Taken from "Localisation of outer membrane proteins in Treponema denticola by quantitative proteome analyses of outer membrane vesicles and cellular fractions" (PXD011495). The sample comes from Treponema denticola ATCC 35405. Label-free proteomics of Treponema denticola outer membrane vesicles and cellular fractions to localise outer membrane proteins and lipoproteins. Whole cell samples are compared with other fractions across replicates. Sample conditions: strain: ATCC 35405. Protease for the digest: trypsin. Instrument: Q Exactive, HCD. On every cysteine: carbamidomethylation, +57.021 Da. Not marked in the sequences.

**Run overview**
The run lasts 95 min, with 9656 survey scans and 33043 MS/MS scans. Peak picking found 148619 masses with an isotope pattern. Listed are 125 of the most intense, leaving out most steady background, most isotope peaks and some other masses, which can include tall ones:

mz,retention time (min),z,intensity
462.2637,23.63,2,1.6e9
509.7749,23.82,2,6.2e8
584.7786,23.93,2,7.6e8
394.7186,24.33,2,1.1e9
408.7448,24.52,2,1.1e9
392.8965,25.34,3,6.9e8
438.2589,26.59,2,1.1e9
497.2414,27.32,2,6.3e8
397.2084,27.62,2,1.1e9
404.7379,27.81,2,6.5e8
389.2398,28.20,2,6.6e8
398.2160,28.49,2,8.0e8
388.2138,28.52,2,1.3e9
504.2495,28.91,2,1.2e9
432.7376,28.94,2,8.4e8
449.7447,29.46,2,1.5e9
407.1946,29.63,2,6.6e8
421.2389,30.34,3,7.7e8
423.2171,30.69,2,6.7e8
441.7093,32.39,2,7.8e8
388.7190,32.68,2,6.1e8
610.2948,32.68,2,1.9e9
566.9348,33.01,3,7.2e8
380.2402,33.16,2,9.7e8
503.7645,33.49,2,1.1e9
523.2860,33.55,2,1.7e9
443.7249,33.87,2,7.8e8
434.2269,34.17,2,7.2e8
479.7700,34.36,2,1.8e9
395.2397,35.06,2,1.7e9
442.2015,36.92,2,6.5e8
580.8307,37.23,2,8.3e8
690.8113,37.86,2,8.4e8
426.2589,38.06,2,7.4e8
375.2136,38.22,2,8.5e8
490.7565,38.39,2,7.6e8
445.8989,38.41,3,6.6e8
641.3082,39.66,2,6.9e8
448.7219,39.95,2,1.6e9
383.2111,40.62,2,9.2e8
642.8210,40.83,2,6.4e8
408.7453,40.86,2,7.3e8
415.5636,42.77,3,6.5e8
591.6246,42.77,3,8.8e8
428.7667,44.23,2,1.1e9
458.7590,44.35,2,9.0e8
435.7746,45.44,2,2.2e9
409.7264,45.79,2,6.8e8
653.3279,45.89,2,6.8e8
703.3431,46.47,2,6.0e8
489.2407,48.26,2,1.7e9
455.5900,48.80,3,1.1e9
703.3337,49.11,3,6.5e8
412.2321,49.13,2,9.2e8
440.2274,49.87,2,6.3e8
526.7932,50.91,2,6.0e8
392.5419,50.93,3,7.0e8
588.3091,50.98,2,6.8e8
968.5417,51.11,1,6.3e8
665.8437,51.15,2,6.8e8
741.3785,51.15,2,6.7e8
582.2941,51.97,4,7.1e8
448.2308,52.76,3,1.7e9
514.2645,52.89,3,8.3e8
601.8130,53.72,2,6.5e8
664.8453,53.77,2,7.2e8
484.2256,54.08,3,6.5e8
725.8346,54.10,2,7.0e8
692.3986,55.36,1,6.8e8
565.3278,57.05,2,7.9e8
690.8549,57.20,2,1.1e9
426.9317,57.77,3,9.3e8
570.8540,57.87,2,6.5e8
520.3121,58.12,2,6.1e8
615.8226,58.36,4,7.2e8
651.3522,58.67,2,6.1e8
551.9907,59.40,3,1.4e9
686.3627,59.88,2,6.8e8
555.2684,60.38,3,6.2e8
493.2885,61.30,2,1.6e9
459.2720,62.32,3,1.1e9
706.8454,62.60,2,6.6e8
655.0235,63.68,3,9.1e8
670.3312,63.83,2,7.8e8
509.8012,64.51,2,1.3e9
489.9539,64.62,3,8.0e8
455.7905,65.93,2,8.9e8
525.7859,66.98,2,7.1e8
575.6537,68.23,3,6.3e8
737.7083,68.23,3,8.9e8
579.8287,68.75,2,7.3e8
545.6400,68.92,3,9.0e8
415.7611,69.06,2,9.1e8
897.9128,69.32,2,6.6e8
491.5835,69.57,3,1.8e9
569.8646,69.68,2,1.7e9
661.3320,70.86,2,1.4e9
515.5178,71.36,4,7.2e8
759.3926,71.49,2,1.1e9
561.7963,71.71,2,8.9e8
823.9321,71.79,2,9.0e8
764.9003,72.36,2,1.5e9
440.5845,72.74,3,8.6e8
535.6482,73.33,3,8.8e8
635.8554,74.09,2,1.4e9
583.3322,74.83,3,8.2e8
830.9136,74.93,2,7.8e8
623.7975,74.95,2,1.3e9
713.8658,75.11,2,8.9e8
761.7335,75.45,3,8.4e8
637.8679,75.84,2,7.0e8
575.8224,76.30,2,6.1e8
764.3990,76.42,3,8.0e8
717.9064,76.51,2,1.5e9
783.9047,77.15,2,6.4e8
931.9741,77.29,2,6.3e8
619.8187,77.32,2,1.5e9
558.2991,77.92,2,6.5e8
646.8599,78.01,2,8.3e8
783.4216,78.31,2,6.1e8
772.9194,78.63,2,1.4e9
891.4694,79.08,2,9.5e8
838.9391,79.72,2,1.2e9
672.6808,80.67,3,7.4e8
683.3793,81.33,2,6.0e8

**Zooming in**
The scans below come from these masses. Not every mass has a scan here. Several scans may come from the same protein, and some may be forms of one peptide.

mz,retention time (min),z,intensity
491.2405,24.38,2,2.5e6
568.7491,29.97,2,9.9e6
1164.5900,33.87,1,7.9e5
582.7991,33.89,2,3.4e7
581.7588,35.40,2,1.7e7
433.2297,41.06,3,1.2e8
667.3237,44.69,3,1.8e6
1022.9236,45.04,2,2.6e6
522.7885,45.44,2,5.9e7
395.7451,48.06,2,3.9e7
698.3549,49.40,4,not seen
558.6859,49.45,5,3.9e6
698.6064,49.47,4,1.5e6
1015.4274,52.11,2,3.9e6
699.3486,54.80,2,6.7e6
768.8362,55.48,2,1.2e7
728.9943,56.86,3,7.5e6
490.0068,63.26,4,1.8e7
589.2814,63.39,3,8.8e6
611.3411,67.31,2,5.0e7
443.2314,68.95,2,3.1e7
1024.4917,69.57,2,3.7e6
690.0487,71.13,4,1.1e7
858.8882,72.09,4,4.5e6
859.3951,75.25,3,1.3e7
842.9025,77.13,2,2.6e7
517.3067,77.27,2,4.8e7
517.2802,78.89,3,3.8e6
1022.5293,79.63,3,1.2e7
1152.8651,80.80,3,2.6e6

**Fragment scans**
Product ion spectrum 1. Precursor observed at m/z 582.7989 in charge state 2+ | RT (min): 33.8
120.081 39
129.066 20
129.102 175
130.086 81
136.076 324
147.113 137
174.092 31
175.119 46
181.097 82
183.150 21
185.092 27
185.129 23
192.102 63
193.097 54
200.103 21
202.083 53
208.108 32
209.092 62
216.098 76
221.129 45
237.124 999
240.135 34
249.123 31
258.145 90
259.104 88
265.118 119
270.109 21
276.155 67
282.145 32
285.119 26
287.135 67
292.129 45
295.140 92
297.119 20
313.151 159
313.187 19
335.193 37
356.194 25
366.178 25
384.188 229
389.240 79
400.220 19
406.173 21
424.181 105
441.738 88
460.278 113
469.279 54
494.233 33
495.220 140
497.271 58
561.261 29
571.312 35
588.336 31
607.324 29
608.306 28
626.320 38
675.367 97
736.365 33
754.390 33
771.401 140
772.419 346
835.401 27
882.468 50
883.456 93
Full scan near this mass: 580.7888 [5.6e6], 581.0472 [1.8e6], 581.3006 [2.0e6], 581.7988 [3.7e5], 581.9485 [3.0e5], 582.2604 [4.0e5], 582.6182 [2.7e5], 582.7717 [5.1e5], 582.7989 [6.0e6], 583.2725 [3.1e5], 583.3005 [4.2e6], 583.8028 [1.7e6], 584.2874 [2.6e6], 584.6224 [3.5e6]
Candidate: TYQPSQALEK (prob. 99%)
Source protein: AMP-binding protein (TDE_0040, Q73RP5)
Ions assigned:
- 147.113: y1
- 276.155: y2
- 389.240: y3
- 460.278: y4
- 588.336: y5
- 675.367: y6
- 772.419: y7
- 265.118: b2
- 129.102: y1-H2O
- 130.086: y1-NH3
- 258.145: y2-H2O
- 571.312: y5-NH3
- 882.468: y8-H2O
- 883.456: y8-NH3
- 441.738: y8-H2O(2+)
- 237.124: a2
- 185.092: internal PS
- 185.129: internal AL
- 200.103: internal QA
- 216.098: internal SQ
- 287.135: internal SQA
- 292.129: internal YQ
- 295.140: internal QPS-H2O
- 313.151: internal QPS
- 313.187: internal QAL
- 384.188: internal PSQA
- 400.220: internal SQAL
- 497.271: internal PSQAL
- 136.076: immonium Y

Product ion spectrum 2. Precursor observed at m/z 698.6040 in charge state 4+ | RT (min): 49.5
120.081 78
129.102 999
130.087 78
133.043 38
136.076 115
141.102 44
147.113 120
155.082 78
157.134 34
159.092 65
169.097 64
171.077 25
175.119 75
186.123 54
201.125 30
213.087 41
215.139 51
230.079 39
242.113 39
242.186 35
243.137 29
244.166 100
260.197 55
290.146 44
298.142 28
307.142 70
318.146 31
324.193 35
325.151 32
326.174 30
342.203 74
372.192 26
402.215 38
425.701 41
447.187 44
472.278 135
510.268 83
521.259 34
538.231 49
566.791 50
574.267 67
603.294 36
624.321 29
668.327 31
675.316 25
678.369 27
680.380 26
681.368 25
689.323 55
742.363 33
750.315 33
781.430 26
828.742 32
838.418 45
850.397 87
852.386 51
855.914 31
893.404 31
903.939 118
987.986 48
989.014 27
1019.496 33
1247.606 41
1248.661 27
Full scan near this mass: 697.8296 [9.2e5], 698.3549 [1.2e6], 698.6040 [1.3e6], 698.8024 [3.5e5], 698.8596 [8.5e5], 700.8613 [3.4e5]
Candidate: IKPGSM[Oxidation]GKPAPGYEIDIIRPDGSSCK with an M+2 precursor (prob. 80%); else IKP[Oxidation]GSMGKPAPGYEIDIIRPDGSSCK with an M+2 precursor (prob. 10%)
Positional isomers that this scan does not fully resolve.
Source protein: AMP-binding protein (TDE_0040, Q73RP5)
Ions assigned (best match):
- 147.113: y1
- 307.142: y2
- 538.231: y5
- 750.315: y7
- 1019.496: y9
- 566.791: y10(2+)
- 1247.606: y11
- 903.939: y16(2+)
- 987.986: y18(2+)
- 242.186: b2
- 129.102: y1-H2O
- 130.087: y1-NH3
- 133.043: immonium C(cam)
- 136.076: immonium Y

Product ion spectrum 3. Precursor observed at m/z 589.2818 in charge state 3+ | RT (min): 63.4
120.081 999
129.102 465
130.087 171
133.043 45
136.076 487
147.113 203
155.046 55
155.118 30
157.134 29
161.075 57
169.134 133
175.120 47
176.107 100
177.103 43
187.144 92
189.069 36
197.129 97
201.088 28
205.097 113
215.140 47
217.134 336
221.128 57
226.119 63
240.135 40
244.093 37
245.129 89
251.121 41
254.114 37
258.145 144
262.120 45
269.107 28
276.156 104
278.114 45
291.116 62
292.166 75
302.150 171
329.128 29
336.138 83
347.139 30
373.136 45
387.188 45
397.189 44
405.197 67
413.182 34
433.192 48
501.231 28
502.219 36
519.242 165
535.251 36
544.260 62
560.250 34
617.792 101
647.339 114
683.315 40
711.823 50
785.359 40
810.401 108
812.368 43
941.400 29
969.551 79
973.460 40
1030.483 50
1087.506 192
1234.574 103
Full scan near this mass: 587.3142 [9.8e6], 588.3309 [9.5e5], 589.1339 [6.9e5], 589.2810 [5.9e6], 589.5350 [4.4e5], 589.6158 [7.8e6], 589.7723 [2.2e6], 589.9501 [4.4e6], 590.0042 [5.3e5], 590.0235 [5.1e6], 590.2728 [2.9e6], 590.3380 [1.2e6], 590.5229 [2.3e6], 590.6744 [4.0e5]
Candidate: VPFGMFGGYYKNEEK (prob. 99%)
Source protein: AMP-binding protein (TDE_0040, Q73RP5)
Ions assigned:
- 147.113: y1
- 276.156: y2
- 405.197: y3
- 519.242: y4
- 647.339: y5
- 810.401: y6
- 973.460: y7
- 1030.483: y8
- 1087.506: y9
- 544.260: y9(2+)
- 1234.574: y10
- 617.792: y10(2+)
- 683.315: y11(2+)
- 711.823: y12(2+)
- 785.359: y13(2+)
- 197.129: b2
- 129.102: y1-H2O
- 130.087: y1-NH3
- 258.145: y2-H2O
- 387.188: y3-H2O
- 501.231: y4-H2O
- 502.219: y4-NH3
- 251.121: y4-H2O(2+)
- 397.189: y6-NH3(2+)
- 535.251: y9-H2O(2+)
- 169.134: a2
- 161.075: internal GM-CO
- 177.103: internal FG-CO
- 189.069: internal GM
- 205.097: internal FG
- 217.134: internal PF-CO
- 244.093: internal NE
- 245.129: internal PF
- 262.120: internal FGG
- 278.114: internal GGY
- 292.166: internal YK
- 302.150: internal PFG
- 336.138: internal FGM
- 373.136: internal NEE
- 433.192: internal PFGM
- 120.081: immonium F
- 136.076: immonium Y

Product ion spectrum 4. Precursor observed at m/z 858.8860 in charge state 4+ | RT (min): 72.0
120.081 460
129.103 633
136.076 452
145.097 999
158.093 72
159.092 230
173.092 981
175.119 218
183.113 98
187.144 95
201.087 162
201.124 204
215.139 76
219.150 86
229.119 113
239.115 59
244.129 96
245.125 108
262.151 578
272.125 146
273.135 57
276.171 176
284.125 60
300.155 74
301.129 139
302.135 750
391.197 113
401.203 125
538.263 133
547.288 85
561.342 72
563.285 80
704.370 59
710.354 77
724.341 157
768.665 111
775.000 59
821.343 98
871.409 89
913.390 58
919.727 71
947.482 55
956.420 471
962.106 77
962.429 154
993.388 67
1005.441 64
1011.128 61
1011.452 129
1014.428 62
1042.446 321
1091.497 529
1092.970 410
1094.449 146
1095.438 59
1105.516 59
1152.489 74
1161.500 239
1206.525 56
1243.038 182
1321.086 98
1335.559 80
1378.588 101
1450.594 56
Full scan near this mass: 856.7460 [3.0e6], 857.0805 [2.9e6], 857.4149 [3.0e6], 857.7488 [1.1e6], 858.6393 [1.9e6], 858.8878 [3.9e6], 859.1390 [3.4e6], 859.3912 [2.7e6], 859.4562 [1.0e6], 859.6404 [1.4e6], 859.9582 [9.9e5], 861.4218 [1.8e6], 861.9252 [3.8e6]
Candidate: TAEVFKDGVYHTGDAAYRDEDGYFWFESR with an M+1 precursor (prob. 99%)
Source protein: AMP-binding protein (TDE_0040, Q73RP5)
Ions assigned:
- 175.119: y1
- 262.151: y2
- 391.197: y3
- 538.263: y4
- 724.341: y5
- 871.409: y6
- 1091.497: y8
- 1206.525: y9
- 1335.559: y10
- 1450.594: y11
- 956.420: y15(2+)
- 1042.446: y17(2+)
- 1092.970: y18(2+)
- 1161.500: y19(2+)
- 1243.038: y20(2+)
- 1321.086: y22(2+)
- 1378.588: y23(2+)
- 173.092: b2
- 302.135: b3
- 401.203: b4
- 947.482: b9
- 158.093: y1-NH3
- 245.125: y2-NH3
- 1152.489: y19-H2O(2+)
- 284.125: b3-H2O
- 145.097: a2
- 201.087: internal AE
- 201.124: internal EV-CO
- 229.119: internal EV
- 239.115: internal HT
- 244.129: internal KD
- 272.125: internal DGV
- 273.135: internal YH-CO
- 276.171: internal FK
- 300.155: internal AEV
- 301.129: internal YH
- 120.081: immonium F
- 136.076: immonium Y
- 159.092: immonium W

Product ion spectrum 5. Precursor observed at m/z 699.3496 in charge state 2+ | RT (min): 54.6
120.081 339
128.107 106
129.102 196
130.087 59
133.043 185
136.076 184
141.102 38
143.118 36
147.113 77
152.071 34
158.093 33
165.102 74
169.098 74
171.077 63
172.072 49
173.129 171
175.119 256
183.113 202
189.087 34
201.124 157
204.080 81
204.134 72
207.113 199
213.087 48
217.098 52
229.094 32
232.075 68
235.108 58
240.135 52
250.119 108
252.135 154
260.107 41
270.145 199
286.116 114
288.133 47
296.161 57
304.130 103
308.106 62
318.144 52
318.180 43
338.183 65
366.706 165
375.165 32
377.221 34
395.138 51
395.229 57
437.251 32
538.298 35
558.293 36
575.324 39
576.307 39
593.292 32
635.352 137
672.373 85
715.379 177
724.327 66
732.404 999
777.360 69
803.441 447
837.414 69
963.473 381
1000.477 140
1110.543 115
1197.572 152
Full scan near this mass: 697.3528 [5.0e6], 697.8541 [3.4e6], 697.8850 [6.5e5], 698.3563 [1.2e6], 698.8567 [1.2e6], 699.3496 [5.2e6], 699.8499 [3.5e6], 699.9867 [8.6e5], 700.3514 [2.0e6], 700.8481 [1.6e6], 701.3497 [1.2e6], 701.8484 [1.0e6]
Candidate: VTSFCAPPTVYR (prob. 99%)
Source protein: AMP-binding protein (TDE_0040, Q73RP5)
Ions assigned:
- 175.119: y1
- 338.183: y2
- 437.251: y3
- 538.298: y4
- 635.352: y5
- 732.404: y6
- 366.706: y6(2+)
- 803.441: y7
- 963.473: y8
- 1110.543: y9
- 1197.572: y10
- 201.124: b2
- 158.093: y1-NH3
- 715.379: y6-NH3
- 183.113: b2-H2O
- 270.145: b3-H2O
- 173.129: a2
- 141.102: internal AP-CO
- 169.098: internal AP
- 171.077: internal TS-H2O
- 189.087: internal TS
- 204.080: internal CA-CO
- 207.113: internal SF-CO
- 217.098: internal SF-H2O
- 232.075: internal CA
- 235.108: internal SF
- 296.161: internal PPT
- 308.106: internal FC
- 395.138: internal SFC
- 395.229: internal PPTV
- 558.293: internal PPTVY
- 120.081: immonium F
- 133.043: immonium C(cam)
- 136.076: immonium Y
Likely interfering peptide: NGGGIYIMETSTR [z=2] - b2 172.072, b3 229.094, b4 286.116, y5 593.292, y6 724.327, y7 837.414, y8 1000.477

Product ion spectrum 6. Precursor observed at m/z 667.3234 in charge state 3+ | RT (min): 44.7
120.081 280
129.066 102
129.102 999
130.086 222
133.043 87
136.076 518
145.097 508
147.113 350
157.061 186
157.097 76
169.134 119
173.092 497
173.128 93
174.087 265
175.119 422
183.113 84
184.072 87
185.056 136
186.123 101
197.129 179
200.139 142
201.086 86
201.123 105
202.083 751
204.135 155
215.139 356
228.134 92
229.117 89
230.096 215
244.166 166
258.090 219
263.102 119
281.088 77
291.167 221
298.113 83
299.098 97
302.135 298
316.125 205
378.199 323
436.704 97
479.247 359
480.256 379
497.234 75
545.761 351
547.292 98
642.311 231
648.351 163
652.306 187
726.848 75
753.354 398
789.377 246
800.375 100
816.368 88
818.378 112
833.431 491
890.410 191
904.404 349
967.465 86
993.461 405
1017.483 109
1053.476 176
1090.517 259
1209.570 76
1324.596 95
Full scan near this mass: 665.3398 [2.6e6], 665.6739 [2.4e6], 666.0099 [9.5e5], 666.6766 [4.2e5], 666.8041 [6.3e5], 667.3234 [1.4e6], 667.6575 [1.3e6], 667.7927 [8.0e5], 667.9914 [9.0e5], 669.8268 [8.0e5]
Candidate: TAEVFKDGVYHTGDAAYR (prob. 99%)
Source protein: AMP-binding protein (TDE_0040, Q73RP5)
Ions assigned:
- 175.119: y1
- 480.256: y4
- 652.306: y6
- 753.354: y7
- 890.410: y8
- 1053.476: y9
- 1209.570: y11
- 1324.596: y12
- 726.848: y13(2+)
- 173.092: b2
- 302.135: b3
- 436.704: y8-H2O(2+)
- 145.097: a2
- 120.081: immonium F
- 136.076: immonium Y

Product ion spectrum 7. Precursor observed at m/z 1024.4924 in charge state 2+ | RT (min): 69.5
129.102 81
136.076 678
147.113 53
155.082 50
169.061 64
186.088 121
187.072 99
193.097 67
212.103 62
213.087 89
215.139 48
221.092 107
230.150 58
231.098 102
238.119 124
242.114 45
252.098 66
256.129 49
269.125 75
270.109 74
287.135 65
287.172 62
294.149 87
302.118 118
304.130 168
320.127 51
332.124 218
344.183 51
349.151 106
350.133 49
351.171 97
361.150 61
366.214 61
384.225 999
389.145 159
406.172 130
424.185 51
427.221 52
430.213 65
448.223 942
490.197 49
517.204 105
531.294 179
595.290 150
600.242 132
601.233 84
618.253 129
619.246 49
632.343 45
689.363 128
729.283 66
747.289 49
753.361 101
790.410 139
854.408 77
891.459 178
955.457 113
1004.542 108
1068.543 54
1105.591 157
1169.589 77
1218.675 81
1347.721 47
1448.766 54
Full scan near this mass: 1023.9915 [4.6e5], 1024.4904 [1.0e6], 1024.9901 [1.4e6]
Candidate: EGYGQTELTLTTGTFPGM[Oxidation]K with an M+1 precursor (prob. 99%)
Source protein: AMP-binding protein (TDE_0040, Q73RP5)
Ions assigned:
- 147.113: y1
- 294.149: y2
- 351.171: y3
- 448.223: y4
- 595.290: y5
- 753.361: y7
- 854.408: y8
- 955.457: y9
- 1068.543: y10
- 1169.589: y11
- 187.072: b2
- 350.133: b3
- 129.102: y1-H2O
- 230.150: y2-CH4SO
- 287.172: y3-CH4SO
- 384.225: y4-CH4SO
- 430.213: y4-H2O
- 531.294: y5-CH4SO
- 632.343: y6-CH4SO
- 689.363: y7-CH4SO
- 790.410: y8-CH4SO
- 891.459: y9-CH4SO
- 1004.542: y10-CH4SO
- 1105.591: y11-CH4SO
- 1218.675: y12-CH4SO
- 1347.721: y13-CH4SO
- 1448.766: y14-CH4SO
- 169.061: b2-H2O
- 332.124: b3-H2O
- 389.145: b4-H2O
- 517.204: b5-H2O
- 618.253: b6-H2O
- 747.289: b7-H2O
- 155.082: internal PG
- 186.088: internal GQ
- 193.097: internal GY-CO
- 213.087: internal TE-H2O
- 215.139: internal LT
- 221.092: internal GY
- 231.098: internal TE
- 269.125: internal GQT-H2O
- 287.135: internal GQT
- 302.118: internal PGM[Oxidation]
- 344.183: internal TEL
- 349.151: internal YGQ
- 406.172: internal GYGQ
- 136.076: immonium Y

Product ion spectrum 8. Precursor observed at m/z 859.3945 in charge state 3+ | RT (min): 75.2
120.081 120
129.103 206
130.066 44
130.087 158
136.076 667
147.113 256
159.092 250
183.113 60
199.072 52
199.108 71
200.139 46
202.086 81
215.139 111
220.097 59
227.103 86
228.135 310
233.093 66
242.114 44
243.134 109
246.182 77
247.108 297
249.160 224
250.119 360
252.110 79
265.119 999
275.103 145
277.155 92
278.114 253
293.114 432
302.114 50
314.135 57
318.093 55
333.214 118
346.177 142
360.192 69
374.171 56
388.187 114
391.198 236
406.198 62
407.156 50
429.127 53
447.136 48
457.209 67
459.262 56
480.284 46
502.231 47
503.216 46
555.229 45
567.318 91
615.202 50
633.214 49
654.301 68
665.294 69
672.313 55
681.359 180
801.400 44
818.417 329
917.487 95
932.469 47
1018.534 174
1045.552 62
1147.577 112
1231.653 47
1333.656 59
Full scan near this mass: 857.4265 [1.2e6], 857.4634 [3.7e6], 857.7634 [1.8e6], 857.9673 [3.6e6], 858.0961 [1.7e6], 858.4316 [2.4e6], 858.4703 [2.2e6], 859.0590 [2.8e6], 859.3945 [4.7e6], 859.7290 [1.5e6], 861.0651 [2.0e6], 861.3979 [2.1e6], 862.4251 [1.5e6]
Candidate: EYINYIESDDWETVHNSFSVK with an M+1 precursor (prob. 99%)
Source protein: AMP-binding protein (TDE_0040, Q73RP5)
Ions assigned:
- 147.113: y1
- 246.182: y2
- 333.214: y3
- 480.284: y4
- 567.318: y5
- 681.359: y6
- 818.417: y7
- 917.487: y8
- 1018.534: y9
- 1147.577: y10
- 1333.656: y11
- 293.114: b2
- 406.198: b3
- 129.103: y1-H2O
- 130.087: y1-NH3
- 275.103: b2-H2O
- 388.187: b3-H2O
- 502.231: b4-H2O
- 503.216: b4-NH3
- 665.294: b5-H2O
- 265.119: a2
- 200.139: internal IN-CO
- 215.139: internal IE-CO
- 228.135: internal IN
- 243.134: internal IE
- 249.160: internal YI-CO
- 250.119: internal NY-CO
- 252.110: internal HN
- 277.155: internal YI
- 278.114: internal NY
- 302.114: internal DW
- 318.093: internal SDD
- 391.198: internal YIN
- 447.136: internal ESDD
- 120.081: immonium F
- 136.076: immonium Y
- 159.092: immonium W

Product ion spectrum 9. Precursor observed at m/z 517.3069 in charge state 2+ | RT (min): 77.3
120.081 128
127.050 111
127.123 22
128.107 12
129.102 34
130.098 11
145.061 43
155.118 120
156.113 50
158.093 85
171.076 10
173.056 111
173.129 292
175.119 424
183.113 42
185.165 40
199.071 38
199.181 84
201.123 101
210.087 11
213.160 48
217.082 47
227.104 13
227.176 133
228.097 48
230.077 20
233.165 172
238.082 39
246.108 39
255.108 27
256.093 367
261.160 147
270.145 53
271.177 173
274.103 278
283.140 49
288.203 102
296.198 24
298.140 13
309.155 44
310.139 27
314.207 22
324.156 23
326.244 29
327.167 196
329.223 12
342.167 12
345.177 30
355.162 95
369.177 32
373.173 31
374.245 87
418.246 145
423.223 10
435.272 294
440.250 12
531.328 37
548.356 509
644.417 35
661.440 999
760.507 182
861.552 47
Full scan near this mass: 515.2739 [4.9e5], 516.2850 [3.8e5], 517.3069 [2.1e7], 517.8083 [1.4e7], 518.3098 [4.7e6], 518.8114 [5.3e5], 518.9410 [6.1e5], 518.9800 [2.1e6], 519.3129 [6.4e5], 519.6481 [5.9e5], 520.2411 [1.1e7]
Candidate: GDTVLLFLR (prob. 99%)
Source protein: AMP-binding protein (TDE_0040, Q73RP5)
Ions assigned:
- 175.119: y1
- 288.203: y2
- 435.272: y3
- 548.356: y4
- 661.440: y5
- 760.507: y6
- 861.552: y7
- 173.056: b2
- 274.103: b3
- 373.173: b4
- 158.093: y1-NH3
- 271.177: y2-NH3
- 418.246: y3-NH3
- 531.328: y4-NH3
- 644.417: y5-NH3
- 256.093: b3-H2O
- 355.162: b4-H2O
- 145.061: a2
- 246.108: a3
- 345.177: a4
- 173.129: internal TV-CO
- 183.113: internal TV-H2O
- 185.165: internal VL-CO
- 199.071: internal DT-H2O
- 199.181: internal LL-CO
- 201.123: internal TV
- 213.160: internal VL
- 217.082: internal DT
- 227.176: internal LL
- 233.165: internal LF-CO
- 261.160: internal LF
- 296.198: internal TVL-H2O
- 314.207: internal TVL
- 326.244: internal VLL
- 374.245: internal LLF
- 120.081: immonium F

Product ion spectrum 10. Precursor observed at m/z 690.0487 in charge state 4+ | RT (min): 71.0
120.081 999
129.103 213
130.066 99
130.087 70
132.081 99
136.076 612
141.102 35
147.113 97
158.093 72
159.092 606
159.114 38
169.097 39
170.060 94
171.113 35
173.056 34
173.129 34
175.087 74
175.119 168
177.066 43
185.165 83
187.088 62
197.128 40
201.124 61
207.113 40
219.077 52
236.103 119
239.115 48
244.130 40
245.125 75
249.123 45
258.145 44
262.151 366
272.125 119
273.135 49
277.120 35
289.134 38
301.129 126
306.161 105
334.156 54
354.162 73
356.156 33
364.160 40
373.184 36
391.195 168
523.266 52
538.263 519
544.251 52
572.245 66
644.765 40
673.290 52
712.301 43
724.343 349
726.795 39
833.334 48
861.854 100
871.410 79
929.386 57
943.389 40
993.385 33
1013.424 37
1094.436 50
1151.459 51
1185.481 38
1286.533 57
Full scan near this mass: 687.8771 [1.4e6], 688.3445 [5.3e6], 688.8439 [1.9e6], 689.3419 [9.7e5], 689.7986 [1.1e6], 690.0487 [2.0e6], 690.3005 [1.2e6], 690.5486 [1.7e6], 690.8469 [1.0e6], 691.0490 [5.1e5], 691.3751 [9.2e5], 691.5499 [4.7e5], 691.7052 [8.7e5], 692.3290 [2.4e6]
Candidate: DGVYHTGDAAYRDEDGYFWFESR with an M+1 precursor (prob. 99%)
Source protein: AMP-binding protein (TDE_0040, Q73RP5)
Ions assigned:
- 175.119: y1
- 262.151: y2
- 391.195: y3
- 538.263: y4
- 724.343: y5
- 871.410: y6
- 173.056: b2
- 272.125: b3
- 572.245: b5
- 673.290: b6
- 861.854: b16(2+)
- 943.389: b17(2+)
- 158.093: y1-NH3
- 245.125: y2-NH3
- 373.184: y3-H2O
- 354.162: y5-NH3(2+)
- 712.301: b7-H2O
- 244.130: a3
- 544.251: a5
- 239.115: internal HT
- 249.123: internal FE-CO
- 273.135: internal YH-CO
- 277.120: internal FE
- 301.129: internal YH
- 306.161: internal FW-CO
- 334.156: internal FW
- 120.081: immonium F
- 136.076: immonium Y
- 159.092: immonium W

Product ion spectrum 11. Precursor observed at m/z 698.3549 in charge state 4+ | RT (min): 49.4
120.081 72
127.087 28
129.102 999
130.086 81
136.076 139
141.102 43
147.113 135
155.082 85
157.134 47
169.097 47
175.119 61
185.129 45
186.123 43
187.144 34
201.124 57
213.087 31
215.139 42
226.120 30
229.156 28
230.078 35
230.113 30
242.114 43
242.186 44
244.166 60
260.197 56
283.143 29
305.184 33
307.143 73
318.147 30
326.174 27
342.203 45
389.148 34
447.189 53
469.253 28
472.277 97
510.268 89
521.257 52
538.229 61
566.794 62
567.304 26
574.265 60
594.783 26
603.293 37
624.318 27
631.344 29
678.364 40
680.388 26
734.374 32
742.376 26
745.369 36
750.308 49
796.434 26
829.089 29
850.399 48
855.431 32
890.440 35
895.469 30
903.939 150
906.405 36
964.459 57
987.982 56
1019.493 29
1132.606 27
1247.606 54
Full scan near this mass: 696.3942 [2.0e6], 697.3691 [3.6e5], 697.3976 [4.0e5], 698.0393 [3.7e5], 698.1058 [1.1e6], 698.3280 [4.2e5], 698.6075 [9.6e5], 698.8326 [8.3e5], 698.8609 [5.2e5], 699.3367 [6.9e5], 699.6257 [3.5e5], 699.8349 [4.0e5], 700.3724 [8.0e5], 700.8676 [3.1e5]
Candidate: IKPGSM[Oxidation]GKPAPGYEIDIIRPDGSSCK with an M+1 precursor (prob. 80%); else IKP[Oxidation]GSMGKPAPGYEIDIIRPDGSSCK with an M+1 precursor (prob. 10%)
Positional isomers that this scan does not fully resolve.
Source protein: AMP-binding protein (TDE_0040, Q73RP5)
Ions assigned (best match):
- 147.113: y1
- 307.143: y2
- 538.229: y5
- 750.308: y7
- 906.405: y8
- 1019.493: y9
- 566.794: y10(2+)
- 1247.606: y11
- 745.369: y13(2+)
- 903.939: y16(2+)
- 987.982: y18(2+)
- 242.186: b2
- 129.102: y1-H2O
- 130.086: y1-NH3
- 895.469: b9-NH3
- 226.120: internal APG
- 242.114: internal PGS
- 318.147: internal PGY
- 342.203: internal IDI
- 389.148: internal PGSM[Oxidation]
- 447.189: internal PGYE
- 574.265: internal PGSM[Oxidation]GK
- 136.076: immonium Y

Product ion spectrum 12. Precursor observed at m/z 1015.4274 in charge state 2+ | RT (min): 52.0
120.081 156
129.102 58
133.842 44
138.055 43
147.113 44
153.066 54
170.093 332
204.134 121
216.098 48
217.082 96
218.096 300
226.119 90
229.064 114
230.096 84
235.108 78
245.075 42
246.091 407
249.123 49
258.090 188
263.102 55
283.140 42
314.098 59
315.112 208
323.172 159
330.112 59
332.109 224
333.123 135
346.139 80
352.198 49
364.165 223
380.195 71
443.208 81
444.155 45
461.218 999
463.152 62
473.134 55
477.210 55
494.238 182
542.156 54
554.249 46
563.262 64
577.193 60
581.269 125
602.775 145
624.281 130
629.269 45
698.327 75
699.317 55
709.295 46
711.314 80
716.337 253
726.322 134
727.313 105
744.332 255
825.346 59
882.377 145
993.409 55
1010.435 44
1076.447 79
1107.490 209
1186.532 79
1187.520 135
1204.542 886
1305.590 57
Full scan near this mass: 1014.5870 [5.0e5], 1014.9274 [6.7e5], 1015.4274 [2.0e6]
Candidate: NMSEDFTPPQGNSYPCGK with an M+1 precursor (prob. 99%)
Source protein: AMP-binding protein (TDE_0040, Q73RP5)
Ions assigned:
- 147.113: y1
- 204.134: y2
- 364.165: y3
- 461.218: y4
- 624.281: y5
- 711.314: y6
- 882.377: y8
- 1010.435: y9
- 1107.490: y10
- 554.249: y10(2+)
- 1204.542: y11
- 602.775: y11(2+)
- 1305.590: y12
- 246.091: b2
- 333.123: b3
- 577.193: b5
- 129.102: y1-H2O
- 443.208: y4-H2O
- 993.409: y9-NH3
- 1186.532: y11-H2O
- 1187.520: y11-NH3
- 229.064: b2-NH3
- 315.112: b3-H2O
- 444.155: b4-H2O
- 218.096: a2
- 217.082: internal SE
- 226.119: internal PQ
- 230.096: internal PC-CO
- 235.108: internal DF-CO
- 245.075: internal ED
- 249.123: internal FT
- 258.090: internal PC
- 263.102: internal DF
- 283.140: internal PQG
- 314.098: internal SED-H2O
- 323.172: internal PPQ
- 332.109: internal SED
- 380.195: internal PPQG
- 463.152: internal MSED
- 494.238: internal PPQGN
- 581.269: internal PPQGNS
- 120.081: immonium F

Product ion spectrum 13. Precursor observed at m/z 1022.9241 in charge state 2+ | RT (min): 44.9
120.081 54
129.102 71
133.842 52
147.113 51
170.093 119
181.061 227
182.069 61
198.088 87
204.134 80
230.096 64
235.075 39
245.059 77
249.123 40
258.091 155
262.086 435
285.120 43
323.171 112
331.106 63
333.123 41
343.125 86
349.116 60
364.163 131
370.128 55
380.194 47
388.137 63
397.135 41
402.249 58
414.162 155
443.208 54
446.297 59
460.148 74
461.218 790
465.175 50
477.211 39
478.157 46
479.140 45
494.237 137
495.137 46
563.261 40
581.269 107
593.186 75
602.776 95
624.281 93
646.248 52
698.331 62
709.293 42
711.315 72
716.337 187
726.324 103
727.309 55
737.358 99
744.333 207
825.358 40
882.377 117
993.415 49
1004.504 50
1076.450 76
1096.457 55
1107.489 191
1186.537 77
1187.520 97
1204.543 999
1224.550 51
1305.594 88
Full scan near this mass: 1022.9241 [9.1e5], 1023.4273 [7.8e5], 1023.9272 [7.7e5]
Candidate: NM[Oxidation]SEDFTPPQGNSYPCGK (prob. 99%)
Source protein: AMP-binding protein (TDE_0040, Q73RP5)
Ions assigned:
- 147.113: y1
- 204.134: y2
- 364.163: y3
- 461.218: y4
- 624.281: y5
- 711.315: y6
- 825.358: y7
- 882.377: y8
- 1107.489: y10
- 1204.543: y11
- 602.776: y11(2+)
- 1305.594: y12
- 262.086: b2
- 349.116: b3
- 478.157: b4
- 593.186: b5
- 129.102: y1-H2O
- 443.208: y4-H2O
- 993.415: y9-NH3
- 1186.537: y11-H2O
- 1187.520: y11-NH3
- 198.088: b2-CH4SO
- 245.059: b2-NH3
- 285.120: b3-CH4SO
- 331.106: b3-H2O
- 414.162: b4-CH4SO
- 460.148: b4-H2O
- 230.096: internal PC-CO
- 235.075: internal M[Oxidation]S
- 249.123: internal FT
- 258.091: internal PC
- 323.171: internal PPQ
- 380.194: internal PPQG
- 494.237: internal PPQGN
- 581.269: internal PPQGNS
- 120.081: immonium F

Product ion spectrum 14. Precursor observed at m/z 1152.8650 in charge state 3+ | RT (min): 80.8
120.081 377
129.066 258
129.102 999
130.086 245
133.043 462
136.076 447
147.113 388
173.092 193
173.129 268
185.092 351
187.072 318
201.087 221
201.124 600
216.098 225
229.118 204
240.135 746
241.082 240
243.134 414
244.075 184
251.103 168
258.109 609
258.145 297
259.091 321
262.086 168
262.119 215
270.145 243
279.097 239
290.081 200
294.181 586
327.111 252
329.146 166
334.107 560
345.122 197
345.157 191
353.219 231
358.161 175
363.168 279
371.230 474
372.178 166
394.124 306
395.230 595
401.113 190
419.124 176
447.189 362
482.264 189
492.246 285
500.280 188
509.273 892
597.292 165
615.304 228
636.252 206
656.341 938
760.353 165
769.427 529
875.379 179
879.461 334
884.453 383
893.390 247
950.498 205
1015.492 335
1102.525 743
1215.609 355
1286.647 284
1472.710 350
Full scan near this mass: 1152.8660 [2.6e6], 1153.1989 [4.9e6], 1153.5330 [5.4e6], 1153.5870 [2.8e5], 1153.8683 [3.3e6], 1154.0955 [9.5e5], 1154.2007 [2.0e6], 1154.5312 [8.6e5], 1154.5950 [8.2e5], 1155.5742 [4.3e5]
Candidate: EKIEDYDLSSLEECTTAGEALSMDIFNTFK (prob. 99%)
Source protein: AMP-binding protein (TDE_0040, Q73RP5)
Ions assigned:
- 147.113: y1
- 294.181: y2
- 395.230: y3
- 509.273: y4
- 656.341: y5
- 769.427: y6
- 884.453: y7
- 1015.492: y8
- 1102.525: y9
- 1215.609: y10
- 1286.647: y11
- 1472.710: y13
- 258.145: b2
- 371.230: b3
- 615.304: b5
- 893.390: b7
- 129.102: y1-H2O
- 130.086: y1-NH3
- 492.246: y4-NH3
- 240.135: b2-H2O
- 353.219: b3-H2O
- 482.264: b4-H2O
- 597.292: b5-H2O
- 760.353: b6-H2O
- 875.379: b7-H2O
- 129.066: internal AG
- 173.092: internal TA
- 173.129: internal LS-CO
- 187.072: internal GE
- 201.087: internal EA
- 201.124: internal LS
- 216.098: internal NT
- 229.118: internal DL
- 241.082: internal EE-H2O
- 243.134: internal IE
- 244.075: internal CT-H2O
- 251.103: internal DY-CO
- 258.109: internal AGE
- 259.091: internal EE
- 262.086: internal CT
- 262.119: internal FN
- 279.097: internal DY
- 290.081: internal EC
- 329.146: internal AGEA
- 334.107: internal SMD
- 345.157: internal FNT-H2O
- 358.161: internal IED
- 363.168: internal FNT
- 372.178: internal LEE
- 394.124: internal DYD
- 401.113: internal EEC-H2O
- 419.124: internal EEC
- 447.189: internal LSMD
- 120.081: immonium F
- 133.043: immonium C(cam)
- 136.076: immonium Y

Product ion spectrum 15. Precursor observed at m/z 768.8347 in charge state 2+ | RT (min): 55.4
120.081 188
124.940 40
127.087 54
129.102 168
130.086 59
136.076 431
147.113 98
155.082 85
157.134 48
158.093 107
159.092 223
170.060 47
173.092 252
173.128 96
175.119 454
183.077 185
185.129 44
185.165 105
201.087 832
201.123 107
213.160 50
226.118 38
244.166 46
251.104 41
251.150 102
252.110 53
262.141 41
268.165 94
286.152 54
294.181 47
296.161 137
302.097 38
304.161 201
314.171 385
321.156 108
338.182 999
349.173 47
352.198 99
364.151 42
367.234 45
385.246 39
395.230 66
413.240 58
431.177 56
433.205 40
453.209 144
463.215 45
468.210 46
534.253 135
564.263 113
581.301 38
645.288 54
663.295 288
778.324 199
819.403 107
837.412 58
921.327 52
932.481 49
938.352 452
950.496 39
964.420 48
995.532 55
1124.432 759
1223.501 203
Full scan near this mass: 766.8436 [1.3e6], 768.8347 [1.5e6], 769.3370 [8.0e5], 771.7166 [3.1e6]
Candidate: EALVWCDETEER (prob. 99%)
Source protein: AMP-binding protein (TDE_0040, Q73RP5)
Ions assigned:
- 175.119: y1
- 304.161: y2
- 433.205: y3
- 534.253: y4
- 663.295: y5
- 778.324: y6
- 938.352: y7
- 1124.432: y8
- 1223.501: y9
- 201.087: b2
- 314.171: b3
- 413.240: b4
- 158.093: y1-NH3
- 286.152: y2-H2O
- 645.288: y5-H2O
- 921.327: y7-NH3
- 183.077: b2-H2O
- 296.161: b3-H2O
- 395.230: b4-H2O
- 173.092: a2
- 385.246: a4
- 157.134: internal AL-CO
- 185.129: internal AL
- 185.165: internal LV-CO
- 213.160: internal LV
- 159.092: immonium W

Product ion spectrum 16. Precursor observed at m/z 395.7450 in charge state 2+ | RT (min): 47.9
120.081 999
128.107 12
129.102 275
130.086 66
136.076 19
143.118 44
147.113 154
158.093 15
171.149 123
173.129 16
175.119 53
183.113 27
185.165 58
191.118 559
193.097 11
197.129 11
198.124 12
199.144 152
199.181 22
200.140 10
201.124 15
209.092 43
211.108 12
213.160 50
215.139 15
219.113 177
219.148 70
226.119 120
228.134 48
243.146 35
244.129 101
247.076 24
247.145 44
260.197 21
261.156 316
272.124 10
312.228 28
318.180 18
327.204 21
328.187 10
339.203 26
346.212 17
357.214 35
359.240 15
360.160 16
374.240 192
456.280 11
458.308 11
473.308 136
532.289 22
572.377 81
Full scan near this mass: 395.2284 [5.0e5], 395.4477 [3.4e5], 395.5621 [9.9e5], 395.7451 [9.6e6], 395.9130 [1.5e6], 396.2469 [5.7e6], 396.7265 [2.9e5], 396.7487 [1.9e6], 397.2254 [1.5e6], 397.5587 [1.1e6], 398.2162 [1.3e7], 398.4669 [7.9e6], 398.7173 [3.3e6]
Candidate: AFVVLNK (prob. 80%); else other (prob. 20%)
Source protein: AMP-binding protein (TDE_0040, Q73RP5), if the peptide is right
Ions assigned:
- 147.113: y1
- 261.156: y2
- 374.240: y3
- 473.308: y4
- 572.377: y5
- 219.113: b2
- 318.180: b3
- 129.102: y1-H2O
- 130.086: y1-NH3
- 243.146: y2-H2O
- 244.129: y2-NH3
- 357.214: y3-NH3
- 456.280: y4-NH3
- 191.118: a2
- 171.149: internal VV-CO
- 185.165: internal VL-CO
- 199.144: internal VV
- 200.140: internal LN-CO
- 213.160: internal VL
- 219.148: internal FV-CO
- 228.134: internal LN
- 247.145: internal FV
- 312.228: internal VVL
- 327.204: internal VLN
- 346.212: internal FVV
- 120.081: immonium F

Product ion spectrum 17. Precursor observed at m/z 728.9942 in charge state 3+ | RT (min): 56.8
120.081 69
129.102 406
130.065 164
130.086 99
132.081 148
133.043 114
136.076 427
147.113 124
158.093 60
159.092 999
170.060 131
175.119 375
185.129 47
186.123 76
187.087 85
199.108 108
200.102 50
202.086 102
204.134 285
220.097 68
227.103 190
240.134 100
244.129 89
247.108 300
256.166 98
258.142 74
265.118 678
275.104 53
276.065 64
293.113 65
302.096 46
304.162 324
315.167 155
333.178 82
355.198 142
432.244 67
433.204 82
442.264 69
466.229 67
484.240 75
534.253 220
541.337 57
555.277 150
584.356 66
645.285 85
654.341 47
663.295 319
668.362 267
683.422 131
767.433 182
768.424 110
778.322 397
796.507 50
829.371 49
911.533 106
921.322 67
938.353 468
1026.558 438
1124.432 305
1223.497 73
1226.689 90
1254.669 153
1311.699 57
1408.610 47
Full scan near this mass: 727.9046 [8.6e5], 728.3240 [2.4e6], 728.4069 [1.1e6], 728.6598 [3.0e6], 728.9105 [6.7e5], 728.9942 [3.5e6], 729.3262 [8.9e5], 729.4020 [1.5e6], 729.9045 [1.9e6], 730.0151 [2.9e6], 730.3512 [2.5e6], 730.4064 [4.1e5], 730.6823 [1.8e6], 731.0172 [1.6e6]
Candidate: EYPEKEALVWCDETEER with an M+2 precursor (prob. 99%)
Source protein: AMP-binding protein (TDE_0040, Q73RP5)
Ions assigned:
- 175.119: y1
- 304.162: y2
- 433.204: y3
- 534.253: y4
- 663.295: y5
- 778.322: y6
- 938.353: y7
- 1124.432: y8
- 1223.497: y9
- 293.113: b2
- 158.093: y1-NH3
- 645.285: y5-H2O
- 921.322: y7-NH3
- 275.104: b2-H2O
- 829.371: b7-H2O
- 265.118: a2
- 185.129: internal AL
- 199.108: internal PE-CO
- 227.103: internal PE
- 276.065: internal CD
- 355.198: internal PEK
- 442.264: internal KEAL
- 484.240: internal PEKE
- 555.277: internal PEKEA
- 668.362: internal PEKEAL
- 133.043: immonium C(cam)
- 136.076: immonium Y
- 159.092: immonium W

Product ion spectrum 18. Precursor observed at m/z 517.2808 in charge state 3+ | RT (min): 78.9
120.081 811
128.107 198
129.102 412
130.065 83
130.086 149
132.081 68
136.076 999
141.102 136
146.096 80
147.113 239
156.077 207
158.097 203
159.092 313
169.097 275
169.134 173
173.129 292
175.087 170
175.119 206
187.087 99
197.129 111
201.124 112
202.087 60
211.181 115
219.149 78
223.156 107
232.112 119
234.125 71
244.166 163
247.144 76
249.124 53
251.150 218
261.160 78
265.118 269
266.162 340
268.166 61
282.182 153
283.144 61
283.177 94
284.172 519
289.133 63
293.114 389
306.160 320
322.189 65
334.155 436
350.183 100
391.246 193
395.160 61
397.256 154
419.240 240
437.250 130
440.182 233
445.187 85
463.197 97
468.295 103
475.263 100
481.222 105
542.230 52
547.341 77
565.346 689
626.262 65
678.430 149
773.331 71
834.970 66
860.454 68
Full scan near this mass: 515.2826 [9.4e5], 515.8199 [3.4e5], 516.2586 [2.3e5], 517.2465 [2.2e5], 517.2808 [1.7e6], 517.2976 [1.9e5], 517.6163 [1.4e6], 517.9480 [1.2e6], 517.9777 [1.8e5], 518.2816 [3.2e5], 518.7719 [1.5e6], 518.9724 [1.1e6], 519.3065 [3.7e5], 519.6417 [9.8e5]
Candidate: YEFWFVLPALHK (prob. 99%)
Source protein: AMP-binding protein (TDE_0040, Q73RP5)
Ions assigned:
- 147.113: y1
- 284.172: y2
- 397.256: y3
- 468.295: y4
- 565.346: y5
- 283.177: y5(2+)
- 678.430: y6
- 293.114: b2
- 440.182: b3
- 626.262: b4
- 773.331: b5
- 129.102: y1-H2O
- 130.086: y1-NH3
- 266.162: y2-H2O
- 265.118: a2
- 141.102: internal PA-CO
- 169.097: internal PA
- 219.149: internal FV-CO
- 223.156: internal LH-CO
- 247.144: internal FV
- 251.150: internal LH
- 282.182: internal LPA
- 306.160: internal FW-CO
- 322.189: internal ALH
- 334.155: internal FW
- 419.240: internal PALH
- 445.187: internal EFW-H2O
- 463.197: internal EFW
- 481.222: internal FWF
- 120.081: immonium F
- 136.076: immonium Y
- 159.092: immonium W

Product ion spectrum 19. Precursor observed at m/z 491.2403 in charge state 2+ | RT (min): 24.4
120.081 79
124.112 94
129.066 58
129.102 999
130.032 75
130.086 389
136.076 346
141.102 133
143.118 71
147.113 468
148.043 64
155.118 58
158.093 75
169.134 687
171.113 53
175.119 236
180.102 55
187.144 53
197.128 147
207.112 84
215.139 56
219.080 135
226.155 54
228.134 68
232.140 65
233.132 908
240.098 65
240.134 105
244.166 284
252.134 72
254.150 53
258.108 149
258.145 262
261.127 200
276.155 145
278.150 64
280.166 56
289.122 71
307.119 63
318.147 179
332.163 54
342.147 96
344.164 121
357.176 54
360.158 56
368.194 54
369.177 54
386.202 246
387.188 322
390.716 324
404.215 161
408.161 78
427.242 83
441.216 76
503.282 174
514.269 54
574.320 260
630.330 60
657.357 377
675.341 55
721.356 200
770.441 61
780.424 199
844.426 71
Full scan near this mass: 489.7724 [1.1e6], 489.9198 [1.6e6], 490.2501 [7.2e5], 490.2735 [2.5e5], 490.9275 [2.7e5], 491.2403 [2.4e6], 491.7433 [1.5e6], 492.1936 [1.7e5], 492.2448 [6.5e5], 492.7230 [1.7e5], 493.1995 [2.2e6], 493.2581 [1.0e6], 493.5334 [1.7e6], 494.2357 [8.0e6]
Candidate: M[Oxidation]IM[Oxidation]AVQEK (prob. 99%)
Source protein: AMP-binding protein (TDE_0040, Q73RP5)
Ions assigned:
- 147.113: y1
- 276.155: y2
- 404.215: y3
- 503.282: y4
- 574.320: y5
- 721.356: y6
- 261.127: b2
- 408.161: b3
- 129.102: y1-H2O
- 130.086: y1-NH3
- 258.145: y2-H2O
- 386.202: y3-H2O
- 387.188: y3-NH3
- 657.357: y6-CH4SO
- 770.441: y7-CH4SO
- 197.128: b2-CH4SO
- 344.164: b3-CH4SO
- 514.269: b5-CH4SO
- 233.132: a2
- 318.147: internal M[Oxidation]AV
- 332.163: internal IM[Oxidation]A
- 357.176: internal VQE

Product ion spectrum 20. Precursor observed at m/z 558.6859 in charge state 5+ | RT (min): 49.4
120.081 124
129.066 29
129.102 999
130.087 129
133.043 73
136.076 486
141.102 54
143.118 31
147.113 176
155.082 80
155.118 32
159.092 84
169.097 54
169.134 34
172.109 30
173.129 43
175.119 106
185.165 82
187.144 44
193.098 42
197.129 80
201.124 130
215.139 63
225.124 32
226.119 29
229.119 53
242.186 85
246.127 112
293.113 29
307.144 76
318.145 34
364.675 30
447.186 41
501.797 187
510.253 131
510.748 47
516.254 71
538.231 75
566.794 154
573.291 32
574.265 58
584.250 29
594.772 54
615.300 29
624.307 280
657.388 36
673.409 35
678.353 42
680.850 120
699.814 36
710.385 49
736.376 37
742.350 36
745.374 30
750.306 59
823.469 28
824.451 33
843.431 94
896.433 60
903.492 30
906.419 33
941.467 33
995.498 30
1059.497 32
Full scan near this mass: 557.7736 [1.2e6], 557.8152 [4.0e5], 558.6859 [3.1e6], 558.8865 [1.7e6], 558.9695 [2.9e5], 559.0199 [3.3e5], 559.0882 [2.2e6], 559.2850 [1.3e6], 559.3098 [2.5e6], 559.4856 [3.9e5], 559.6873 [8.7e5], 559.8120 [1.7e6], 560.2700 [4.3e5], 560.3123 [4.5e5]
Candidate: IKPGSM[Oxidation]GKPAPGYEIDIIRPDGSSCK (prob. 90%)
Source protein: AMP-binding protein (TDE_0040, Q73RP5)
Ions assigned:
- 147.113: y1
- 307.144: y2
- 538.231: y5
- 750.306: y7
- 906.419: y8
- 510.253: y9(2+)
- 566.794: y10(2+)
- 624.307: y11(2+)
- 680.850: y12(2+)
- 745.374: y13(2+)
- 242.186: b2
- 129.102: y1-H2O
- 130.087: y1-NH3
- 615.300: y11-H2O(2+)
- 226.119: internal APG
- 318.145: internal PGY
- 447.186: internal PGYE
- 574.265: internal PGSM[Oxidation]GK
- 133.043: immonium C(cam)
- 136.076: immonium Y

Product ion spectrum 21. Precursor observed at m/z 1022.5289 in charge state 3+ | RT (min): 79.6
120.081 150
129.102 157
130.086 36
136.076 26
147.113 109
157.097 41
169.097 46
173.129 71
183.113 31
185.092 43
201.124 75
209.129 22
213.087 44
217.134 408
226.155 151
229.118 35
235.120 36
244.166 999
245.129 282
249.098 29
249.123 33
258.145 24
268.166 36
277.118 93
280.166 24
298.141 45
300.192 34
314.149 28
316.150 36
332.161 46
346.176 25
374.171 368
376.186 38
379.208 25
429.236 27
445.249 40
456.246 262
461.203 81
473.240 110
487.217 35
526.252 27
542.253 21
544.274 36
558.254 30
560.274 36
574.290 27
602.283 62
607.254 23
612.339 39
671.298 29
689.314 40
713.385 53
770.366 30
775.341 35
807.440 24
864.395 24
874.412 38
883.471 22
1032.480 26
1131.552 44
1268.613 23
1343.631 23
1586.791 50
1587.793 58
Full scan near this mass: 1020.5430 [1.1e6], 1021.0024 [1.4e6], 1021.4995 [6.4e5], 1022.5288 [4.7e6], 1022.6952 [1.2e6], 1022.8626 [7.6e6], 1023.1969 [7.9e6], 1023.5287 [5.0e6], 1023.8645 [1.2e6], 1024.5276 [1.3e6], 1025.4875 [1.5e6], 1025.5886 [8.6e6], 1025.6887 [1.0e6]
Candidate: ISPFEVESVLLQHPAVFECAVTGVPDPK (prob. 90%)
Source protein: AMP-binding protein (TDE_0040, Q73RP5)
Ions assigned:
- 147.113: y1
- 244.166: y2
- 456.246: y4
- 612.339: y6
- 713.385: y7
- 1586.791: y15
- 201.124: b2
- 445.249: b4
- 574.290: b5
- 129.102: y1-H2O
- 130.086: y1-NH3
- 226.155: y2-H2O
- 183.113: b2-H2O
- 280.166: b3-H2O
- 173.129: a2
- 258.145: internal VTG
- 268.166: internal PAV
- 298.141: internal VES-H2O
- 300.192: internal SVL
- 314.149: internal SPF-H2O
- 316.150: internal VES
- 332.161: internal SPF
- 374.171: internal PFE
- 376.186: internal FEV
- 379.208: internal LQH
- 429.236: internal ESVL
- 461.203: internal SPFE
- 473.240: internal PFEV
- 544.274: internal PAVFE
- 602.283: internal PFEVE
- 689.314: internal PFEVES
- 120.081: immonium F
- 1587.793: y15+i

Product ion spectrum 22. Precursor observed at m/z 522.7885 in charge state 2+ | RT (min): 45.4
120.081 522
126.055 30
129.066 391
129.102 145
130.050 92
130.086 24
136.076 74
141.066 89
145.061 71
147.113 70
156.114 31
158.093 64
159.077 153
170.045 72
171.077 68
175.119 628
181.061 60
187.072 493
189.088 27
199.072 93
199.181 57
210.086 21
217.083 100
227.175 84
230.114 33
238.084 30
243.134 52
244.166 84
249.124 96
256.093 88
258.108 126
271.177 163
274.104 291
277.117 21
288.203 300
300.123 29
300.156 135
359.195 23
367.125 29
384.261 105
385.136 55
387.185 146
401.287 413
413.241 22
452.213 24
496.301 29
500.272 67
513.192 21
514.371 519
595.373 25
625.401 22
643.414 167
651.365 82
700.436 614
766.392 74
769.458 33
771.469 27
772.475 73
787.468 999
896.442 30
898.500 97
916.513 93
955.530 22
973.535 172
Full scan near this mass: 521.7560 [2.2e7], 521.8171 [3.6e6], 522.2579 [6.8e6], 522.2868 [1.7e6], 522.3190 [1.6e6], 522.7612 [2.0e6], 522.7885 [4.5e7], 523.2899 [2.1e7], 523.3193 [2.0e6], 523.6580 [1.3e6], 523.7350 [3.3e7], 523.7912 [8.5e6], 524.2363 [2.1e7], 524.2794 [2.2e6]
Candidate: AGESGEIILR (prob. 99%)
Source protein: AMP-binding protein (TDE_0040, Q73RP5)
Ions assigned:
- 175.119: y1
- 288.203: y2
- 401.287: y3
- 514.371: y4
- 643.414: y5
- 700.436: y6
- 787.468: y7
- 916.513: y8
- 973.535: y9
- 129.066: b2
- 258.108: b3
- 158.093: y1-NH3
- 271.177: y2-NH3
- 384.261: y3-NH3
- 625.401: y5-H2O
- 769.458: y7-H2O
- 898.500: y8-H2O
- 955.530: y9-H2O
- 513.192: b6-H2O
- 230.114: a3
- 145.061: internal SG
- 159.077: internal GE-CO
- 187.072: internal GE
- 189.088: internal ES-CO
- 199.072: internal ES-H2O
- 199.181: internal II-CO
- 217.083: internal ES
- 227.175: internal II
- 243.134: internal EI
- 256.093: internal GES-H2O
- 274.104: internal GES
- 300.156: internal GEI
- 387.185: internal SGEI
- 413.241: internal GEII

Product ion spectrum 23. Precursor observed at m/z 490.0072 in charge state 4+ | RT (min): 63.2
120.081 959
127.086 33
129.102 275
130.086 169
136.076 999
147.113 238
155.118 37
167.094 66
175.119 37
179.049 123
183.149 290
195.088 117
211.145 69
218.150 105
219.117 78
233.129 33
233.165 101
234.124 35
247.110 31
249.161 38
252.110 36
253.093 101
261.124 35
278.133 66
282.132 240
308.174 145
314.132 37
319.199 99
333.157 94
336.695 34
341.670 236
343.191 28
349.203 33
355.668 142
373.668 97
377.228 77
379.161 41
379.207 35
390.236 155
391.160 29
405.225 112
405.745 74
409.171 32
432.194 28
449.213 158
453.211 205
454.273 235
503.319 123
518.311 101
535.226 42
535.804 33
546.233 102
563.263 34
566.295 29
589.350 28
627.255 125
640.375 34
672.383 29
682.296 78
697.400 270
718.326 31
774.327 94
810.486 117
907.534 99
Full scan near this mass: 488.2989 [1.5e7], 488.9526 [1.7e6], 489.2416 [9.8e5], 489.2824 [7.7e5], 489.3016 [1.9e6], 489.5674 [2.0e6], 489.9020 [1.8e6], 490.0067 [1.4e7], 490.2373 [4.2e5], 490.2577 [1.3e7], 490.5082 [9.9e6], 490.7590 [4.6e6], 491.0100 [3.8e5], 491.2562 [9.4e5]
Candidate: M[Oxidation]VEHNFLYPLGHIATAK (prob. 99%)
Source protein: AMP-binding protein (TDE_0040, Q73RP5)
Ions assigned:
- 147.113: y1
- 218.150: y2
- 319.199: y3
- 390.236: y4
- 503.319: y5
- 640.375: y6
- 697.400: y7
- 349.203: y7(2+)
- 810.486: y8
- 405.745: y8(2+)
- 907.534: y9
- 454.273: y9(2+)
- 535.804: y10(2+)
- 247.110: b2
- 627.255: b5
- 314.132: b5(2+)
- 774.327: b6
- 129.102: y1-H2O
- 130.086: y1-NH3
- 449.213: b4-CH4SO
- 219.117: a2
- 167.094: internal GH-CO
- 183.149: internal PL-CO
- 195.088: internal GH
- 211.145: internal PL
- 233.129: internal YP-CO
- 252.110: internal HN
- 261.124: internal YP
- 308.174: internal LGH
- 379.207: internal GHIA
- 405.225: internal PLGH
- 518.311: internal PLGHI
- 589.350: internal PLGHIA
- 120.081: immonium F
- 136.076: immonium Y

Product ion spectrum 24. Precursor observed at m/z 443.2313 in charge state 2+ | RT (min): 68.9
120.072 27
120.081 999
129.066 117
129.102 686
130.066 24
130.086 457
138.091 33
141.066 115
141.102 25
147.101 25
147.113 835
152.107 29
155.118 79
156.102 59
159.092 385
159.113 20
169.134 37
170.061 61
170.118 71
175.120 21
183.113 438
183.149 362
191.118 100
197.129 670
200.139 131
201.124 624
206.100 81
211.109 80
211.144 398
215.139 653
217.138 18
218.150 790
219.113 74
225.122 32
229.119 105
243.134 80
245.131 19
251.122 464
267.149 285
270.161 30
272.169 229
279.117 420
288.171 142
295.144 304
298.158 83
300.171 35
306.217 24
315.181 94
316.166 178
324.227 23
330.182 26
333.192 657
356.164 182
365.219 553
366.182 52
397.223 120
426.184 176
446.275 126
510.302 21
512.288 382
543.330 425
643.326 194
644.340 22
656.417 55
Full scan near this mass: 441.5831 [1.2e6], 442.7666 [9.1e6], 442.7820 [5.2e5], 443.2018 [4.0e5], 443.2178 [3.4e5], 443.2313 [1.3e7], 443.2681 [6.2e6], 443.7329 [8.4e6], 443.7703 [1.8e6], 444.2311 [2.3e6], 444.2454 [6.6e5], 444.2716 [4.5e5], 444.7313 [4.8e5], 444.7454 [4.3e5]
Candidate: ELMFFAK (prob. 90%)
Source protein: AMP-binding protein (TDE_0040, Q73RP5)
Ions assigned:
- 147.113: y1
- 218.150: y2
- 365.219: y3
- 512.288: y4
- 643.326: y5
- 243.134: b2
- 129.102: y1-H2O
- 130.086: y1-NH3
- 200.139: y2-H2O
- 201.124: y2-NH3
- 225.122: b2-H2O
- 356.164: b3-H2O
- 215.139: a2
- 191.118: internal FA-CO
- 217.138: internal LM-CO
- 219.113: internal FA
- 245.131: internal LM
- 251.122: internal MF-CO
- 267.149: internal FF-CO
- 279.117: internal MF
- 295.144: internal FF
- 366.182: internal FFA
- 426.184: internal MFF
- 120.081: immonium F

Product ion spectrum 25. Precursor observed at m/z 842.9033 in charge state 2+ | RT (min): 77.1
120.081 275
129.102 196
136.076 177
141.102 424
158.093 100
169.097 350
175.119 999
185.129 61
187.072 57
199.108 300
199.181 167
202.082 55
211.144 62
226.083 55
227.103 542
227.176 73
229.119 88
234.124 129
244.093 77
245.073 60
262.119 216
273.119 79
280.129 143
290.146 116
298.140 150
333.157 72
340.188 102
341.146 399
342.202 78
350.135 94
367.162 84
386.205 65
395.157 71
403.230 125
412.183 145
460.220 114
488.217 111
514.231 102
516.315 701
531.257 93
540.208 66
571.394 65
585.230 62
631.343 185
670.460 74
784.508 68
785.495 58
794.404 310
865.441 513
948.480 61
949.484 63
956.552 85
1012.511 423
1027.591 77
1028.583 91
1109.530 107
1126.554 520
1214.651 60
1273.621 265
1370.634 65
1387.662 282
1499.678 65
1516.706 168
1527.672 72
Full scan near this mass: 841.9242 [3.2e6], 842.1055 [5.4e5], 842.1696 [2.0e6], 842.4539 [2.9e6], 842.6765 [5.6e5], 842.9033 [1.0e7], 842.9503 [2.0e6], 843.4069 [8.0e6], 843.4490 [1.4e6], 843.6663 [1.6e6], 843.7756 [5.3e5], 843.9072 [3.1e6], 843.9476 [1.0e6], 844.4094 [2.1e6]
Candidate: APENFNFAYDIIDR (prob. 99%)
Source protein: AMP-binding protein (TDE_0040, Q73RP5)
Ions assigned:
- 175.119: y1
- 290.146: y2
- 403.230: y3
- 516.315: y4
- 631.343: y5
- 794.404: y6
- 865.441: y7
- 1012.511: y8
- 1126.554: y9
- 1273.621: y10
- 1387.662: y11
- 1516.706: y12
- 169.097: b2
- 298.140: b3
- 412.183: b4
- 158.093: y1-NH3
- 273.119: y2-NH3
- 386.205: y3-NH3
- 1109.530: y9-NH3
- 1370.634: y11-NH3
- 1499.678: y12-NH3
- 280.129: b3-H2O
- 395.157: b4-NH3
- 141.102: a2
- 199.108: internal PE-CO
- 226.083: internal EN-H2O
- 227.103: internal PE
- 229.119: internal DI
- 234.124: internal NF-CO
- 244.093: internal EN
- 262.119: internal NF
- 333.157: internal NFA
- 341.146: internal PEN
- 350.135: internal AYD
- 488.217: internal PENF
- 120.081: immonium F
- 136.076: immonium Y
Likely interfering peptide: LLDEGEAGDNVGLLLR [z=2] - b2 227.176, b3 342.202, y5 571.394, y6 670.460, y7 784.508, y9 956.552, y10 1027.591

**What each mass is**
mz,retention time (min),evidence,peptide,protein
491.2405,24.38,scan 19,M[Oxidation]IM[Oxidation]AVQEK,AMP-binding protein (Q73RP5)
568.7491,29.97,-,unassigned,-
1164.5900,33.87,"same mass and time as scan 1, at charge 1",TYQPSQALEK,AMP-binding protein (Q73RP5)
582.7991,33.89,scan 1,TYQPSQALEK,AMP-binding protein (Q73RP5)
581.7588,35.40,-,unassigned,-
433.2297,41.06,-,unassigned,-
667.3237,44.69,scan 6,TAEVFKDGVYHTGDAAYR,AMP-binding protein (Q73RP5)
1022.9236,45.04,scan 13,NM[Oxidation]SEDFTPPQGNSYPCGK,AMP-binding protein (Q73RP5)
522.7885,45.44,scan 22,AGESGEIILR,AMP-binding protein (Q73RP5)
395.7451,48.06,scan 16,AFVVLNK (uncertain),"AMP-binding protein (Q73RP5), if the peptide is right"
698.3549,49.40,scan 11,IKPGSM[Oxidation]GKPAPGYEIDIIRPDGSSCK with an M+1 precursor (site uncertain),AMP-binding protein (Q73RP5)
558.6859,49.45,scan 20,IKPGSM[Oxidation]GKPAPGYEIDIIRPDGSSCK,AMP-binding protein (Q73RP5)
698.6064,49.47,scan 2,IKPGSM[Oxidation]GKPAPGYEIDIIRPDGSSCK with an M+2 precursor (site uncertain),AMP-binding protein (Q73RP5)
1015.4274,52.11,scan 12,NMSEDFTPPQGNSYPCGK with an M+1 precursor,AMP-binding protein (Q73RP5)
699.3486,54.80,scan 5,VTSFCAPPTVYR,AMP-binding protein (Q73RP5)
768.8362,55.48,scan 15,EALVWCDETEER,AMP-binding protein (Q73RP5)
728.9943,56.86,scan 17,EYPEKEALVWCDETEER with an M+2 precursor,AMP-binding protein (Q73RP5)
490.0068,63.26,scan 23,M[Oxidation]VEHNFLYPLGHIATAK,AMP-binding protein (Q73RP5)
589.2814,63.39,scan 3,VPFGMFGGYYKNEEK,AMP-binding protein (Q73RP5)
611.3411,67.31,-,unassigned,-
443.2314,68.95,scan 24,ELMFFAK,AMP-binding protein (Q73RP5)
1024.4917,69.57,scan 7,EGYGQTELTLTTGTFPGM[Oxidation]K with an M+1 precursor,AMP-binding protein (Q73RP5)
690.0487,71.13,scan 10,DGVYHTGDAAYRDEDGYFWFESR with an M+1 precursor,AMP-binding protein (Q73RP5)
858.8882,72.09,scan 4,TAEVFKDGVYHTGDAAYRDEDGYFWFESR with an M+1 precursor,AMP-binding protein (Q73RP5)
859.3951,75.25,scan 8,EYINYIESDDWETVHNSFSVK with an M+1 precursor,AMP-binding protein (Q73RP5)
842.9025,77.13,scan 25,APENFNFAYDIIDR,AMP-binding protein (Q73RP5)
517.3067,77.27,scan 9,GDTVLLFLR,AMP-binding protein (Q73RP5)
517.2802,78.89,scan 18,YEFWFVLPALHK,AMP-binding protein (Q73RP5)
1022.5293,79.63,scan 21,ISPFEVESVLLQHPAVFECAVTGVPDPK,AMP-binding protein (Q73RP5)
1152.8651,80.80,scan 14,EKIEDYDLSSLEECTTAGEALSMDIFNTFK,AMP-binding protein (Q73RP5)

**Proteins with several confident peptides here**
- Scans 1, 2, 3, 4, 5, 6, 7, 8, 9, 10, 11, 12, 13, 14, 15, 17, 18, 19, 20, 21, 22, 23, 24 and 25: 21 peptides of AMP-binding protein (TDE_0040, Q73RP5). These scans cover residues 5-39, 43-59, 85-93, 96-107, 135-142, 180-197, 214-230, 289-300, 305-334, 343-397, 402-445, 457-484 and 498-514 of its 550 residues. Scan 16 may belong here too.